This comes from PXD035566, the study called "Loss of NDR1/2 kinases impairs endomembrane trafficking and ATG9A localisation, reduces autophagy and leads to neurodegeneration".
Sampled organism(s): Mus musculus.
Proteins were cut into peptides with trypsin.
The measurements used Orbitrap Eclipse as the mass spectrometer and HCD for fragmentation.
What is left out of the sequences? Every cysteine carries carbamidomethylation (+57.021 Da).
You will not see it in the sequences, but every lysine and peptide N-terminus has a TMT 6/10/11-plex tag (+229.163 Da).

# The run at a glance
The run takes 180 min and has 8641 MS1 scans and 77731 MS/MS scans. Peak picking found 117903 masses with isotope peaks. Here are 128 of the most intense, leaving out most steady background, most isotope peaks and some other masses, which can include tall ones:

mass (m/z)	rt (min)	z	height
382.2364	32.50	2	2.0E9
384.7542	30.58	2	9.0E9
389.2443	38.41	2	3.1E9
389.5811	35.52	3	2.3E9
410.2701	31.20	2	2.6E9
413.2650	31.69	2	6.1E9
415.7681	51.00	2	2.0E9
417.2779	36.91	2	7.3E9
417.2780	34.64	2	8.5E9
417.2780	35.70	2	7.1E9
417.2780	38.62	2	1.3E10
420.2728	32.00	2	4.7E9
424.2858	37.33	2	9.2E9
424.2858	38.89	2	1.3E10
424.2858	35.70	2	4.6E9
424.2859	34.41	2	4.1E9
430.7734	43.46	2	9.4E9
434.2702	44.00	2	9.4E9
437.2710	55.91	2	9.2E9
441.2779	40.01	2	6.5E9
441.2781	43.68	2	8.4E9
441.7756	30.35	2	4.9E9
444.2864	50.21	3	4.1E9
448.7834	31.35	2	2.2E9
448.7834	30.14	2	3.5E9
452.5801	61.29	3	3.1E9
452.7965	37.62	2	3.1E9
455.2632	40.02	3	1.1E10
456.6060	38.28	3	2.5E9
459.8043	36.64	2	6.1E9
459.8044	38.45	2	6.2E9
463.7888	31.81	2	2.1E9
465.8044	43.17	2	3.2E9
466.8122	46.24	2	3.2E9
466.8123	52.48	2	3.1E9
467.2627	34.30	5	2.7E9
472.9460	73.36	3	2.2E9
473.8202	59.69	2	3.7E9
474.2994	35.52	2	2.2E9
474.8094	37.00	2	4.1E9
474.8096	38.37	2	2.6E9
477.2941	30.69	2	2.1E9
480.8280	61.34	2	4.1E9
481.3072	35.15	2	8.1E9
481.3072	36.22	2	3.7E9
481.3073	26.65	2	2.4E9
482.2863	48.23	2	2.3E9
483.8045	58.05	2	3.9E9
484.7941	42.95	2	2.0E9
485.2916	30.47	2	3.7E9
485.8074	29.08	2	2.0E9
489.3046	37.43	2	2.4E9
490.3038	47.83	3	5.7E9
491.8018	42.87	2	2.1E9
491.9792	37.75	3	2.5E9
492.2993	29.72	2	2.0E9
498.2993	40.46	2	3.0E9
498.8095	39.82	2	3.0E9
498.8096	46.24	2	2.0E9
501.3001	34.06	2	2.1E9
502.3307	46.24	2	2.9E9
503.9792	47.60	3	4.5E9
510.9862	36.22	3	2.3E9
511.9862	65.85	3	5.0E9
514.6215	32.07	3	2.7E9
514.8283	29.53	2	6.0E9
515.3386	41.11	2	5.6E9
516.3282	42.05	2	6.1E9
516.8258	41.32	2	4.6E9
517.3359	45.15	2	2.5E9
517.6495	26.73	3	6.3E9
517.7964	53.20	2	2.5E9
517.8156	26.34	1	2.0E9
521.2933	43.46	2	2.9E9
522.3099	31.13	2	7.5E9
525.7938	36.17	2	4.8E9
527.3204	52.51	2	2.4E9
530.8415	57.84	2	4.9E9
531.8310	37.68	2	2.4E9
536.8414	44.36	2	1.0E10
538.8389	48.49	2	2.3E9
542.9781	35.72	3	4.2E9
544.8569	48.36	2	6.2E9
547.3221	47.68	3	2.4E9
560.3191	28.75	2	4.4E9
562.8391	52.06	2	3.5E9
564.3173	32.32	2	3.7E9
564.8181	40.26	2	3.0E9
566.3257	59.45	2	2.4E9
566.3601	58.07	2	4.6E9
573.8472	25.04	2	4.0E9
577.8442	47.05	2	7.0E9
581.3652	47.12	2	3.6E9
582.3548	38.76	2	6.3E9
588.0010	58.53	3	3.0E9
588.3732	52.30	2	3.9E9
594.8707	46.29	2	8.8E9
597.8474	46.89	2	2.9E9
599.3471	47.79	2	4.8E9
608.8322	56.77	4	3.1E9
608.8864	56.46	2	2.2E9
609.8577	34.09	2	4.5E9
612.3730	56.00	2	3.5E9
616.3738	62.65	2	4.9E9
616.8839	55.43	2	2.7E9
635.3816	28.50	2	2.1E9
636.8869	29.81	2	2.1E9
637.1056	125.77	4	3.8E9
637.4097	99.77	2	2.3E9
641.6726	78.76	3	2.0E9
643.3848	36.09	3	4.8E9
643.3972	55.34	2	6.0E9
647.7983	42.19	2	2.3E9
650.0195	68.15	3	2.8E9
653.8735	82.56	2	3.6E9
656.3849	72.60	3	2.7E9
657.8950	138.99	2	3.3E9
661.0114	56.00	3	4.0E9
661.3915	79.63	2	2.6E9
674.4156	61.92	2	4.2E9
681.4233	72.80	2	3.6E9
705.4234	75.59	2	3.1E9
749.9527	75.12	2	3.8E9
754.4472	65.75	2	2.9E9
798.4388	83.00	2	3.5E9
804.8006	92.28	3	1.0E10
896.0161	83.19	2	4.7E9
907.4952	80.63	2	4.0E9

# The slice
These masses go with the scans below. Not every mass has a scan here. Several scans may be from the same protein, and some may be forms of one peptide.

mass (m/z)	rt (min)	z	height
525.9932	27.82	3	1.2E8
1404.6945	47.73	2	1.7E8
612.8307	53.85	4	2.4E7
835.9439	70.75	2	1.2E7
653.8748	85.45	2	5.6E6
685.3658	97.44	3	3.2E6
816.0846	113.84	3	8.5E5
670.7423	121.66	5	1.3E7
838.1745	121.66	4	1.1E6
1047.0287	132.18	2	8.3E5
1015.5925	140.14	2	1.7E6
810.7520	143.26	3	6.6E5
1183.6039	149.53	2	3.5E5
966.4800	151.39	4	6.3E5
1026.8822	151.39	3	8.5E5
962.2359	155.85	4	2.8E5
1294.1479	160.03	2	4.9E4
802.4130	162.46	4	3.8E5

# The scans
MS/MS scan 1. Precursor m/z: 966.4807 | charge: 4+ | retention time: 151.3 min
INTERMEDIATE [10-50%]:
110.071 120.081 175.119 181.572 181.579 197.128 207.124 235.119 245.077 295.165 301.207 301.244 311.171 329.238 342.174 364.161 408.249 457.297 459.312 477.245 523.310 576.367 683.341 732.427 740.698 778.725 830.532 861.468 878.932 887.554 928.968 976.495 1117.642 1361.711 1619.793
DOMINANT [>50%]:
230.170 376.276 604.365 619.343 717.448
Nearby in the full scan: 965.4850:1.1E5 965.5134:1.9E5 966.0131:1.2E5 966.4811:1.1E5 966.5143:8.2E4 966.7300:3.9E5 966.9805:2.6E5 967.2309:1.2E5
Ions assigned: 230.170 (tag ion); 376.276 (y(1)+); 619.343 (y(3)-CH4SO+); 717.448 (b(4)+); 604.365 (b(3)+); 110.071 (Imm-H); 235.119 (internal PH); 457.297 (b(2)+); 683.341 (y(3)+); 830.532 (b(5)+); 459.312 (y(2)-CH4SO+); 329.238 (b(1)+); 120.081 (Imm-F); 887.554 (b(6)+); 732.427 (y(4)-CH4SO+); 976.495 (y(6)-CH4SO+); 364.161 (internal PHE); 1619.793 (b(12)+); 878.932 (b(13)++); 301.244 (a(1)+); 861.468 (y(5)-CH4SO+); 523.310 (y(2)+); 1117.642 (b(8)+); 207.124 (internal PH-CO); 197.128 (internal VP); 342.174 (y(3)++); 477.245 (internal PHEL); 576.367 (a(3)+); 1361.711 (b(10)+); 245.077 (internal ED)
Leading candidate: VQFILGTEEDEEHVPHELFTELDEICM[+15.9949]K isolated at M+1 90%
From: Electroneutral sodium bicarbonate exchanger 1 (Slc4a8, Q8JZR6)

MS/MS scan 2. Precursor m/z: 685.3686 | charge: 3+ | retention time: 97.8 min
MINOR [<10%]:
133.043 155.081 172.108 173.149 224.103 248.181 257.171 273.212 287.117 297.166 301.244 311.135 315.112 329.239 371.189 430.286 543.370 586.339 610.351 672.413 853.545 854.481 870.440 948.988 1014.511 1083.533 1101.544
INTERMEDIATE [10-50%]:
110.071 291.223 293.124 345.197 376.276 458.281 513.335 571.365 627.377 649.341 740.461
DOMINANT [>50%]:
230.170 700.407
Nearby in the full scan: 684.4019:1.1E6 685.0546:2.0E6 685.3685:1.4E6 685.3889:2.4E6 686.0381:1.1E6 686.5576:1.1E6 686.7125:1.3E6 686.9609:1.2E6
Ions assigned: 230.170 (tag ion); 376.276 (y(1)+); 458.281 (b(2)+); 329.239 (b(1)+); 430.286 (a(2)+); 870.440 (b(6)+); 301.244 (a(1)+)
Leading candidate: VEGPEEIRW[+3.9949]FSDK 35%
From: Citramalyl-CoA lyase, mitochondrial (Clybl, Q8R4N0), if the peptide is right

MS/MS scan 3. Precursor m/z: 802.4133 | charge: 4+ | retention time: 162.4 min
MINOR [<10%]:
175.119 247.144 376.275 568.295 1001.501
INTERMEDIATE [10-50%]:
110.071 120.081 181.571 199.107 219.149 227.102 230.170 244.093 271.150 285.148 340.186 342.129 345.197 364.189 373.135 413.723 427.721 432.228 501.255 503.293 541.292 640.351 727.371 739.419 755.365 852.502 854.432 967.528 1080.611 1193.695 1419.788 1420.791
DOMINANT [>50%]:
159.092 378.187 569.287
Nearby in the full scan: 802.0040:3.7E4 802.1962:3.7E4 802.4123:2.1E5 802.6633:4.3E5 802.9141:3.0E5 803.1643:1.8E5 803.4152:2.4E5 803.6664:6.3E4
Ions assigned: 569.287 (b(3)+); 159.092 (Imm-W); 378.187 (b(4)++); 427.721 (b(5)++); 640.351 (y(6)+); 227.102 (internal PE); 1420.791 (y(13)+ iso1); 852.502 (y(8)+); 1080.611 (y(10)+); 967.528 (y(9)+); 1419.788 (y(13)+); 541.292 (y(15)+++); 503.293 (y(5)+); 854.432 (b(5)+); 244.093 (internal NE); 120.081 (Imm-F); 373.135 (internal NEE); 755.365 (b(4)+); 432.228 (b(2)+); 110.071 (Imm-H); 501.255 (b(6)++); 230.170 (tag ion); 739.419 (y(7)+); 285.148 (b(3)++); 1193.695 (y(11)+); 340.186 (internal PEI); 342.129 (internal DPE); 345.197 (b(1)+); 199.107 (internal PE-CO); 727.371 (a(4)+); 568.295 (internal PEILD); 175.119 (y(1)+); 247.144 (y(7)+++); 1001.501 (b(6)+)
Leading candidate: DSHWVFVNEEISDPEILDLVHSALGR 99%
From: Glutamate receptor ionotropic, delta-1 (Grid1, Q61627)

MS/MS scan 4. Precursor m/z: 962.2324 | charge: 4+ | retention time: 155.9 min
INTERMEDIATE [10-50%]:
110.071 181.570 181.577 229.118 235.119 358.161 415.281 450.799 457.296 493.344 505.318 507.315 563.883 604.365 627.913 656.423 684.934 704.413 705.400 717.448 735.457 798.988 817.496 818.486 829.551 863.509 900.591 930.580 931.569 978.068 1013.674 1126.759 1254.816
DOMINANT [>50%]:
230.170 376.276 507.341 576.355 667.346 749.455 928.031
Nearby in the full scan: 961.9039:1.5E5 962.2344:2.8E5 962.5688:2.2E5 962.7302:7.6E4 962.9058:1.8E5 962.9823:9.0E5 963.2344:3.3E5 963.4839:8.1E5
Ions assigned: 376.276 (y(1)+); 230.170 (tag ion); 667.346 (y(3)+); 110.071 (Imm-H); 604.365 (b(3)+); 507.315 (y(2)+); 717.448 (b(4)+); 457.296 (b(2)+); 358.161 (internal ELD)
Leading candidate: VQFILGTEEDEEHVPHELFTELDEICMK 60%
From: Electroneutral sodium bicarbonate exchanger 1 (Slc4a8, Q8JZR6), if the peptide is right

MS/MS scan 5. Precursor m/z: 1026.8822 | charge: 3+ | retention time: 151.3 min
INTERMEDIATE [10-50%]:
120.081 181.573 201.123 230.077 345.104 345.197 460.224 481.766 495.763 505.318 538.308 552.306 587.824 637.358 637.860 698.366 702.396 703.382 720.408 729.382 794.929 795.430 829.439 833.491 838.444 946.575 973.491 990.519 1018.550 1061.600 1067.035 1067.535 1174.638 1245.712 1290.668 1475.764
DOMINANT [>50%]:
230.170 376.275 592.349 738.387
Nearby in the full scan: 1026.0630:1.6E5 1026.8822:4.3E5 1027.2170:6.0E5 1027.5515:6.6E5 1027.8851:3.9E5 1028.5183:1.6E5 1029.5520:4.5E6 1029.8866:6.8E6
Ions assigned: 738.387 (b(11)++); 230.170 (tag ion); 592.349 (y(3)+); 376.275 (y(1)+); 833.491 (y(5)+); 587.824 (b(8)++); 720.408 (y(4)+); 505.318 (y(2)+); 1067.535 (b(17)++ iso1); 1475.764 (b(11)+); 637.860 (b(9)++ iso1); 460.224 (b(2)+); 345.197 (b(1)+); 703.382 (y(4)-NH3+); 637.358 (b(9)++); 829.439 (b(13)-H2O++); 552.306 (b(7)++); 838.444 (b(13)++); 495.763 (b(6)++); 698.366 (b(4)-NH3+); 345.104 (internal NDD); 1067.035 (b(17)++); 973.491 (b(6)-NH3+); 702.396 (y(4)-H2O+); 946.575 (y(6)+); 1174.638 (b(8)+); 201.123 (internal LS); 795.430 (b(12)++ iso1); 729.382 (b(11)-H2O++); 120.081 (Imm-F); 1061.600 (y(7)+); 230.077 (internal ND); 1290.668 (y(9)+); 990.519 (b(6)+); 794.929 (b(12)++)
Leading candidate: DDRVFQLAVSDLSLNDDILQSEK 99%
From: Glutamate receptor ionotropic, delta-1 (Grid1, Q61627)

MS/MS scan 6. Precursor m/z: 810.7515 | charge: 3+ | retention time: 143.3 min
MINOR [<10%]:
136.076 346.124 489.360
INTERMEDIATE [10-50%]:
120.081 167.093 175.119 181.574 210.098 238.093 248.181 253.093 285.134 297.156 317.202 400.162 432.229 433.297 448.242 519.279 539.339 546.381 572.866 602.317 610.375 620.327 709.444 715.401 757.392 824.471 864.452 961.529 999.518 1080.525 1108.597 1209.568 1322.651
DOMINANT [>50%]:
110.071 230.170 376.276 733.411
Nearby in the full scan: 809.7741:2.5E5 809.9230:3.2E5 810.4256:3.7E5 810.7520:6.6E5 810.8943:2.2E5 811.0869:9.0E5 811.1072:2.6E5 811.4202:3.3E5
Ions assigned: 230.170 (tag ion); 110.071 (Imm-H); 376.276 (y(1)+); 733.411 (b(5)+); 620.327 (b(4)+); 1209.568 (b(9)+); 824.471 (y(5)+); 709.444 (y(4)+); 1080.525 (b(8)+); 610.375 (y(3)+); 539.339 (y(2)+); 253.093 (internal HD); 864.452 (b(6)+); 120.081 (Imm-F); 519.279 (b(3)+); 961.529 (y(6)+); 317.202 (b(1)+); 715.401 (b(5)-H2O+); 285.134 (internal FH); 448.242 (b(2)+); 400.162 (internal FHD); 602.317 (b(4)-H2O+); 1108.597 (y(7)+); 1322.651 (b(10)+); 346.124 (internal TDE); 136.076 (Imm-Y)
Leading candidate: SMATIMTDEIFHDVAYK 99%
From: Electroneutral sodium bicarbonate exchanger 1 (Slc4a8, Q8JZR6)

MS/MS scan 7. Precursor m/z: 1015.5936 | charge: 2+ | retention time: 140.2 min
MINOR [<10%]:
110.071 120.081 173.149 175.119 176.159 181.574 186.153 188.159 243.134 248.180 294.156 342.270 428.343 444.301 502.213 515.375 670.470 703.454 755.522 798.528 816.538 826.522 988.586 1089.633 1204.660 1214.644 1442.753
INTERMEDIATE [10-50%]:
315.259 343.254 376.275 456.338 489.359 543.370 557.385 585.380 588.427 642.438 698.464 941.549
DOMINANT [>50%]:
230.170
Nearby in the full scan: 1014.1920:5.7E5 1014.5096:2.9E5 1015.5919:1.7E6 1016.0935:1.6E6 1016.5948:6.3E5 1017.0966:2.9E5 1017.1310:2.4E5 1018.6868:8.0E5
Ions assigned: 230.170 (tag ion); 585.380 (b(3)+); 343.254 (b(1)+); 376.275 (y(1)+); 315.259 (a(1)+); 456.338 (b(2)+); 588.427 (y(3)+); 489.359 (y(2)+); 941.549 (b(6)+); 698.464 (b(4)+); 557.385 (a(3)+); 1442.753 (b(11)+); 816.538 (y(5)+); 1214.644 (b(9)+); 826.522 (b(5)+); 1089.633 (y(8)+); 703.454 (y(4)+); 243.134 (internal LE); 988.586 (y(7)+); 670.470 (a(4)+); 1204.660 (y(9)+); 428.343 (a(2)+); 798.528 (y(5)-H2O+)
Leading candidate: ILELQDTGDLDVLK 99%
From: Glutamate receptor ionotropic, delta-1 (Grid1, Q61627)

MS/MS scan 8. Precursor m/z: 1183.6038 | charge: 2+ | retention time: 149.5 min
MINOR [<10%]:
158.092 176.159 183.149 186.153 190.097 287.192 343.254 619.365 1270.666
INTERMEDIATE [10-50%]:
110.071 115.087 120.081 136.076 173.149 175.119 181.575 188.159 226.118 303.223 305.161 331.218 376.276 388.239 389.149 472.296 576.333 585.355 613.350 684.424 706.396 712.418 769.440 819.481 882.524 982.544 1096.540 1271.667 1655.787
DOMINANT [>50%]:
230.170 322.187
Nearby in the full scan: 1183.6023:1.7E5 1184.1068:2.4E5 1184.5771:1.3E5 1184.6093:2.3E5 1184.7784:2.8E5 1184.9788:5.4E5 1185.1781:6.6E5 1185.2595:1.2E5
Ions assigned: 230.170 (tag ion); 322.187 (y(2)+); 613.350 (b(4)+); 175.119 (y(1)+); 1096.540 (y(10)+); 226.118 (internal PQ); 120.081 (Imm-F); 331.218 (b(1)+); 585.355 (a(4)+); 388.239 (b(2)+); 684.424 (a(5)+); 303.223 (a(1)+); 305.161 (y(2)-NH3+); 712.418 (b(5)+); 769.440 (b(6)+); 389.149 (internal CLD); 1271.667 (b(10)+ iso1); 882.524 (b(7)+); 1270.666 (b(10)+); 158.092 (y(1)-NH3+)
Leading candidate: TGPQVGLCLDAVVFGGEDFR 90%
From: Citramalyl-CoA lyase, mitochondrial (Clybl, Q8R4N0)

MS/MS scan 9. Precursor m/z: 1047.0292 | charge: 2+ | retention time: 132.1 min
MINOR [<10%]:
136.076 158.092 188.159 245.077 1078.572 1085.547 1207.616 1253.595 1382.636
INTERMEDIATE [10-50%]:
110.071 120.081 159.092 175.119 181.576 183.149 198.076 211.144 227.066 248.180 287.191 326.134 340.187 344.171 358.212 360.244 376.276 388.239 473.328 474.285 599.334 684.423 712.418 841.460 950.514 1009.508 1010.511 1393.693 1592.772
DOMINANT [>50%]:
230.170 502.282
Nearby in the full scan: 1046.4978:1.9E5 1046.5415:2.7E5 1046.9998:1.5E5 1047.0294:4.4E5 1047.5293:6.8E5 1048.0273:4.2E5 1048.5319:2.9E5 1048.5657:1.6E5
Ions assigned: 230.170 (tag ion); 502.282 (b(3)+); 175.119 (y(1)+); 474.285 (y(3)+); 1009.508 (y(8)+); 388.239 (b(2)+); 120.081 (Imm-F); 360.244 (a(2)+); 159.092 (Imm-W); 712.418 (b(5)+); 287.191 (b(1)+); 344.171 (y(2)-NH3+); 841.460 (b(6)+); 684.423 (a(5)+); 599.334 (b(4)+); 340.187 (internal PLE); 158.092 (y(1)-NH3+)
Leading candidate: GTNPLEQDSTFAELWR 99%
From: Glutamate receptor ionotropic, delta-1 (Grid1, Q61627)

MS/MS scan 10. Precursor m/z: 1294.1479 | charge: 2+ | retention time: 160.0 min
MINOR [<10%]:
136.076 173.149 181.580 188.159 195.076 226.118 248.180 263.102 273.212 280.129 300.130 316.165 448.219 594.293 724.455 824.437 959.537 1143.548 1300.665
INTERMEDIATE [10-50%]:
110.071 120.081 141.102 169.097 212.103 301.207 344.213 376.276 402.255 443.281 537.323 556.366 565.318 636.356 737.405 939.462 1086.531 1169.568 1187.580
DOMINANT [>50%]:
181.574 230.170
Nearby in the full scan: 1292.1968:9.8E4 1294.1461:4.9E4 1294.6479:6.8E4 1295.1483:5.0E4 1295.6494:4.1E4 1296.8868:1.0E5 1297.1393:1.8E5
Ions assigned: 230.170 (tag ion); 939.462 (b(7)+); 636.356 (b(4)+); 120.081 (Imm-F); 565.318 (b(3)+); 1187.580 (b(9)+); 1086.531 (b(8)+); 1169.568 (b(9)-H2O+); 737.405 (b(5)+); 169.097 (internal PA); 212.103 (internal NP); 141.102 (internal PA-CO); 402.255 (b(2)+); 301.207 (b(1)+); 537.323 (a(3)+); 280.129 (y(2)+); 448.219 (y(4)+); 136.076 (Imm-Y); 1300.665 (b(10)+); 824.437 (b(6)+); 273.212 (a(1)+); 263.102 (y(2)-NH3+); 300.130 (internal NNA); 316.165 (internal PAF)
Leading candidate: ATYATSDFTLLELNNAANPAFN 99%
From: Protease 1 (P15636, Achromobacter lyticus), a common contaminant

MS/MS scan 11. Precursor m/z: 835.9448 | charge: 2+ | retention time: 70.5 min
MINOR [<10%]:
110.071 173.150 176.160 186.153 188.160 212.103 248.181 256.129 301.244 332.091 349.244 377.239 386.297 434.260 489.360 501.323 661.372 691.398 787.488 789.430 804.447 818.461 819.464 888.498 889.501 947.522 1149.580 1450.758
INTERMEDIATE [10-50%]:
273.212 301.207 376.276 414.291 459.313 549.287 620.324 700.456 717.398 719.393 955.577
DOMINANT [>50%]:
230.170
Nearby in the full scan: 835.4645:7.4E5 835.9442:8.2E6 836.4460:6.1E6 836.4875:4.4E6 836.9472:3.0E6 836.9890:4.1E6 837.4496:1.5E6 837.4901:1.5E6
Ions assigned: 230.170 (tag ion); 549.287 (b(3)+); 376.276 (y(1)+); 620.324 (b(4)+); 459.313 (y(2)-CH4SO+); 719.393 (b(5)+); 349.244 (a(1)+); 691.398 (a(5)+); 377.239 (b(1)+); 818.461 (b(6)+); 661.372 (y(4)-CH4SO+); 889.501 (y(6)-CH4SO+ iso1); 888.498 (y(6)-CH4SO+); 434.260 (b(2)+); 789.430 (y(5)-CH4SO+)
Leading candidate: FGDAVVQSDM[+15.9949]K 99%
From: Heat shock 70 kDa protein 1A (Hspa1a, Q61696) (or a close relative)
Probably mixed in: ALSTDPASPNLK/2 at m/z 836.49, with 414.291 (b(2)+); 489.360 (y(2)+); 501.323 (b(3)+); 700.456 (y(4)+); 717.398 (b(5)+); 787.488 (y(5)+); 955.577 (y(7)+)

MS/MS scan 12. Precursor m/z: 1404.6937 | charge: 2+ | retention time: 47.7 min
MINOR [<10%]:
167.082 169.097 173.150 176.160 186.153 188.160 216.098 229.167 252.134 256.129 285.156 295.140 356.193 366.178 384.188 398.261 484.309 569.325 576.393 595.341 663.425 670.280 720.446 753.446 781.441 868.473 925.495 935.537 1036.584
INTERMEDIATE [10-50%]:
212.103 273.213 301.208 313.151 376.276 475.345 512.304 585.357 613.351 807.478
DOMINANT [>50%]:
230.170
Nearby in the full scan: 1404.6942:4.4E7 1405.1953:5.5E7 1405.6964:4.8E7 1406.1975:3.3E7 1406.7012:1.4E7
Ions assigned: 230.170 (tag ion); 301.208 (b(1)+); 273.213 (a(1)+); 376.276 (y(1)+); 512.304 (b(3)+); 585.357 (a(4)+); 212.103 (internal PN); 613.351 (b(4)+); 807.478 (y(6)+); 475.345 (y(2)+); 313.151 (internal PNT); 720.446 (y(5)+); 484.309 (a(3)+); 576.393 (y(3)+); 216.098 (internal NT); 1036.584 (y(8)+); 663.425 (y(4)+); 295.140 (internal PNT-H2O); 781.441 (b(6)+); 398.261 (b(2)+); 935.537 (y(7)+); 753.446 (a(6)+); 256.129 (internal PAS); 384.188 (internal NTPA); 169.097 (internal PA); 868.473 (b(7)+); 925.495 (b(8)+); 595.341 (b(4)-H2O+)
Leading candidate: APNTPASGANGDGSMSQTQSGSTVK 99%
From: Protease 1 (P15636, Achromobacter lyticus), a common contaminant

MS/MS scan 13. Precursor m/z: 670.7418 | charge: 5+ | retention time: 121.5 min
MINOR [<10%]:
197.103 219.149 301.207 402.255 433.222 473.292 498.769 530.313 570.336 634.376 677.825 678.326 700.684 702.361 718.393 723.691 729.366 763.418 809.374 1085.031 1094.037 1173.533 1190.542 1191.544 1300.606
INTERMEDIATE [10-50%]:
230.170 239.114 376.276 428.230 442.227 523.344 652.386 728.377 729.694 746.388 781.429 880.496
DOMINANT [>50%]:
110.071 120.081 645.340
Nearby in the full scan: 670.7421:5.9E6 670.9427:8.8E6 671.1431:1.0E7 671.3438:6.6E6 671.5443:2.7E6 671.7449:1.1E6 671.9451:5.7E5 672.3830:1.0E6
Ions assigned: 110.071 (Imm-H); 645.340 (b(5)+); 120.081 (Imm-F); 746.388 (b(6)+); 781.429 (y(4)+); 523.344 (y(2)+); 376.276 (y(1)+); 442.227 (b(7)++); 652.386 (y(3)+); 230.170 (tag ion); 880.496 (y(5)+); 729.694 (b(19)+++ iso1); 728.377 (b(6)-H2O+); 239.114 (internal TH); 763.418 (y(4)-H2O+); 678.326 (b(12)++ iso1); 729.366 (b(19)+++); 301.207 (b(1)+); 718.393 (a(6)+); 498.769 (b(8)++); 433.222 (b(7)-H2O++); 677.825 (b(12)++); 634.376 (y(3)-H2O+); 530.313 (b(4)+); 473.292 (b(3)+); 1085.031 (b(19)-NH3++); 402.255 (b(2)+)
Leading candidate: ATAGDTHLGGEDFDNRLVSHFVEEFK 99%
From: Heat shock 70 kDa protein 1A (Hspa1a, Q61696) (or a close relative)

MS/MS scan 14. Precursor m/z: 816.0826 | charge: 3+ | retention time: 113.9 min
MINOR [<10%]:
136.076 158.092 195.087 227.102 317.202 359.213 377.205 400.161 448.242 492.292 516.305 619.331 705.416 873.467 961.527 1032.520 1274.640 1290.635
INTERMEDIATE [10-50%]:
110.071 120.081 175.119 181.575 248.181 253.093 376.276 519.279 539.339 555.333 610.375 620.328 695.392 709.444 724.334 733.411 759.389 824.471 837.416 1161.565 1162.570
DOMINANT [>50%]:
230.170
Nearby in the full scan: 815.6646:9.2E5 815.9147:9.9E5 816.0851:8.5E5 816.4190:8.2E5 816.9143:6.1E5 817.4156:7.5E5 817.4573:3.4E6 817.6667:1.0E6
Compared with scan 6, this peptide measures about 15.99 Da heavier. Recurring here: scan 6's b(4)+, b(5)+, y(1)+, y(2)+, y(3)+, y(4)+, y(5)+ and y(6)+.
Ions assigned: 230.170 (tag ion); 110.071 (Imm-H); 376.276 (y(1)+); 620.328 (b(4)+); 610.375 (y(3)+); 733.411 (b(5)+); 539.339 (y(2)+); 120.081 (Imm-F); 709.444 (y(4)+); 824.471 (y(5)+); 253.093 (internal HD); 1162.570 (b(9)-CH4SO+ iso1); 519.279 (b(3)+); 1161.565 (b(9)-CH4SO+); 961.527 (y(6)+); 1032.520 (b(8)-CH4SO+); 448.242 (b(2)+); 705.416 (a(5)+); 400.161 (internal FHD); 1274.640 (b(10)-CH4SO+); 136.076 (Imm-Y); 317.202 (b(1)+)
Leading candidate: SMATIM[+15.9949]TDEIFHDVAYK 99%
From: Electroneutral sodium bicarbonate exchanger 1 (Slc4a8, Q8JZR6)

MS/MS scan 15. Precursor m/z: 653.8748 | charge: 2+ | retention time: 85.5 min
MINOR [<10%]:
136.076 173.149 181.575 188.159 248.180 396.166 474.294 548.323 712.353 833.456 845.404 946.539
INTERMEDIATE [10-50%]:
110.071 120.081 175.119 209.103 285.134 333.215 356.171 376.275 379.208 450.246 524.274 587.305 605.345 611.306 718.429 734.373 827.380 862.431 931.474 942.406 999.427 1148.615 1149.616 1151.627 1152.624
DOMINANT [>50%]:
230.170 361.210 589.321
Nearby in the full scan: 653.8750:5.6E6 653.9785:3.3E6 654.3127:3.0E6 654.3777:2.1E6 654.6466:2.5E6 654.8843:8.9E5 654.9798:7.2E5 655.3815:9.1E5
Ions assigned: 230.170 (tag ion); 589.321 (b(3)+); 361.210 (b(1)+); 376.275 (y(1)+); 333.215 (a(1)+); 718.429 (y(5)+); 605.345 (y(4)+); 931.474 (b(7)+); 833.456 (y(6)+); 474.294 (b(2)+); 946.539 (y(7)+); 548.323 (y(3)+)
Leading candidate: MLDIGGDK 99%
From: Electroneutral sodium bicarbonate exchanger 1 (Slc4a8, Q8JZR6)
Probably mixed in: MYSTDDGVQFHAFGR/3 at m/z 653.98, with 175.119 (y(1)+); 379.208 (y(3)+); 450.246 (y(4)+); 524.274 (b(2)+); 587.305 (y(5)+); 611.306 (b(3)+); 712.353 (b(4)+); 734.373 (y(6)+); 827.380 (b(5)+); 862.431 (y(7)+); 942.406 (b(6)+); 999.427 (b(7)+)

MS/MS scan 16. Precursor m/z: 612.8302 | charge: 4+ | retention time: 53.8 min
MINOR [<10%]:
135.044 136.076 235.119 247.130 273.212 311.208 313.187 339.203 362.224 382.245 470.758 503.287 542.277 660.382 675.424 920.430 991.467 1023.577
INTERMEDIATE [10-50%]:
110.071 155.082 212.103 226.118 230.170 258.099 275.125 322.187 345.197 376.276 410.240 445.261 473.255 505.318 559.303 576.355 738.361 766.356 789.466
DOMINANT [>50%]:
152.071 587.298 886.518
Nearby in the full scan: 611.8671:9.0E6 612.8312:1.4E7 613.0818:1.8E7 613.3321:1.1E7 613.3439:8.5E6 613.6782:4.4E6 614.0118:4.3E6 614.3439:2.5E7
Ions assigned: 587.298 (b(3)+); 886.518 (y(6)+); 230.170 (tag ion); 473.255 (b(2)+); 559.303 (a(3)+); 110.071 (Imm-H); 376.276 (y(1)+); 345.197 (b(1)+); 576.355 (y(3)+); 505.318 (y(2)+); 275.125 (internal HH); 322.187 (internal AIH); 445.261 (a(2)+); 212.103 (internal PN); 789.466 (y(5)+); 136.076 (Imm-Y); 675.424 (y(4)+); 247.130 (internal HH-CO); 235.119 (internal HP); 1023.577 (y(7)+); 503.287 (y(7)-H2O++); 920.430 (b(6)+); 313.187 (internal GAIA); 991.467 (b(7)+)
Leading candidate: DQNYP[+15.9949]GAIAIHHPNVAEK 30%
From: Protease 1 (P15636, Achromobacter lyticus), a common contaminant, if the peptide is right

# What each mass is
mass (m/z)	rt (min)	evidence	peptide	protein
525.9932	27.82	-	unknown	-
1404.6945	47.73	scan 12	APNTPASGANGDGSMSQTQSGSTVK	Protease 1 (P15636) of Achromobacter lyticus, a contaminant
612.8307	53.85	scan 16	DQNYP[+15.9949]GAIAIHHPNVAEK (only a guess)	Protease 1 (P15636) of Achromobacter lyticus, a contaminant, if the peptide is right
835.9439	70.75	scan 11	FGDAVVQSDM[+15.9949]K	Hspa1a (or a close relative)
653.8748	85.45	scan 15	MLDIGGDK	Slc4a8
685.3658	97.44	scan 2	VEGPEEIRW[+3.9949]FSDK (only a guess)	Clybl, if the peptide is right
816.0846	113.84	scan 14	SMATIM[+15.9949]TDEIFHDVAYK	Slc4a8
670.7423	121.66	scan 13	ATAGDTHLGGEDFDNRLVSHFVEEFK	Hspa1a (or a close relative)
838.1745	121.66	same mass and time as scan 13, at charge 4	ATAGDTHLGGEDFDNRLVSHFVEEFK	Hspa1a (or a close relative)
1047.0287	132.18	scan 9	GTNPLEQDSTFAELWR	Grid1
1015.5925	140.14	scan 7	ILELQDTGDLDVLK	Grid1
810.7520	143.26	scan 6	SMATIMTDEIFHDVAYK	Slc4a8
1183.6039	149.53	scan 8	TGPQVGLCLDAVVFGGEDFR	Clybl
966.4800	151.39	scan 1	VQFILGTEEDEEHVPHELFTELDEICM[+15.9949]K isolated at M+1	Slc4a8
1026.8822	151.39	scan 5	DDRVFQLAVSDLSLNDDILQSEK	Grid1
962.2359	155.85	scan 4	VQFILGTEEDEEHVPHELFTELDEICMK (uncertain)	Slc4a8, if the peptide is right
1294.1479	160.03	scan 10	ATYATSDFTLLELNNAANPAFN	Protease 1 (P15636) of Achromobacter lyticus, a contaminant
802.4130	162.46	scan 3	DSHWVFVNEEISDPEILDLVHSALGR	Grid1

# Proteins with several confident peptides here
- Scans 1, 6, 14 and 15: 3 peptides of Electroneutral sodium bicarbonate exchanger 1 (Slc4a8, Q8JZR6). These scans cover residues 99-126, 357-373 and 1028-1035 of its 1089 residues. Scan 4 may belong here too.
- Scans 3, 5, 7 and 9: 4 peptides of Glutamate receptor ionotropic, delta-1 (Grid1, Q61627). These scans cover residues 37-59, 252-277, 695-710 and 788-801 of its 1009 residues.
- Scans 10 and 12: 2 peptides of Protease 1 (P15636, Achromobacter lyticus), a common contaminant. These scans cover residues 287-333 of its 653 residues. Scan 16 may belong here too.
- Scans 11 and 13: 2 peptides of Heat shock 70 kDa protein 1A (Hspa1a, Q61696). These scans cover residues 78-88 and 221-246 of its 641 residues. Each could also come from a close relative.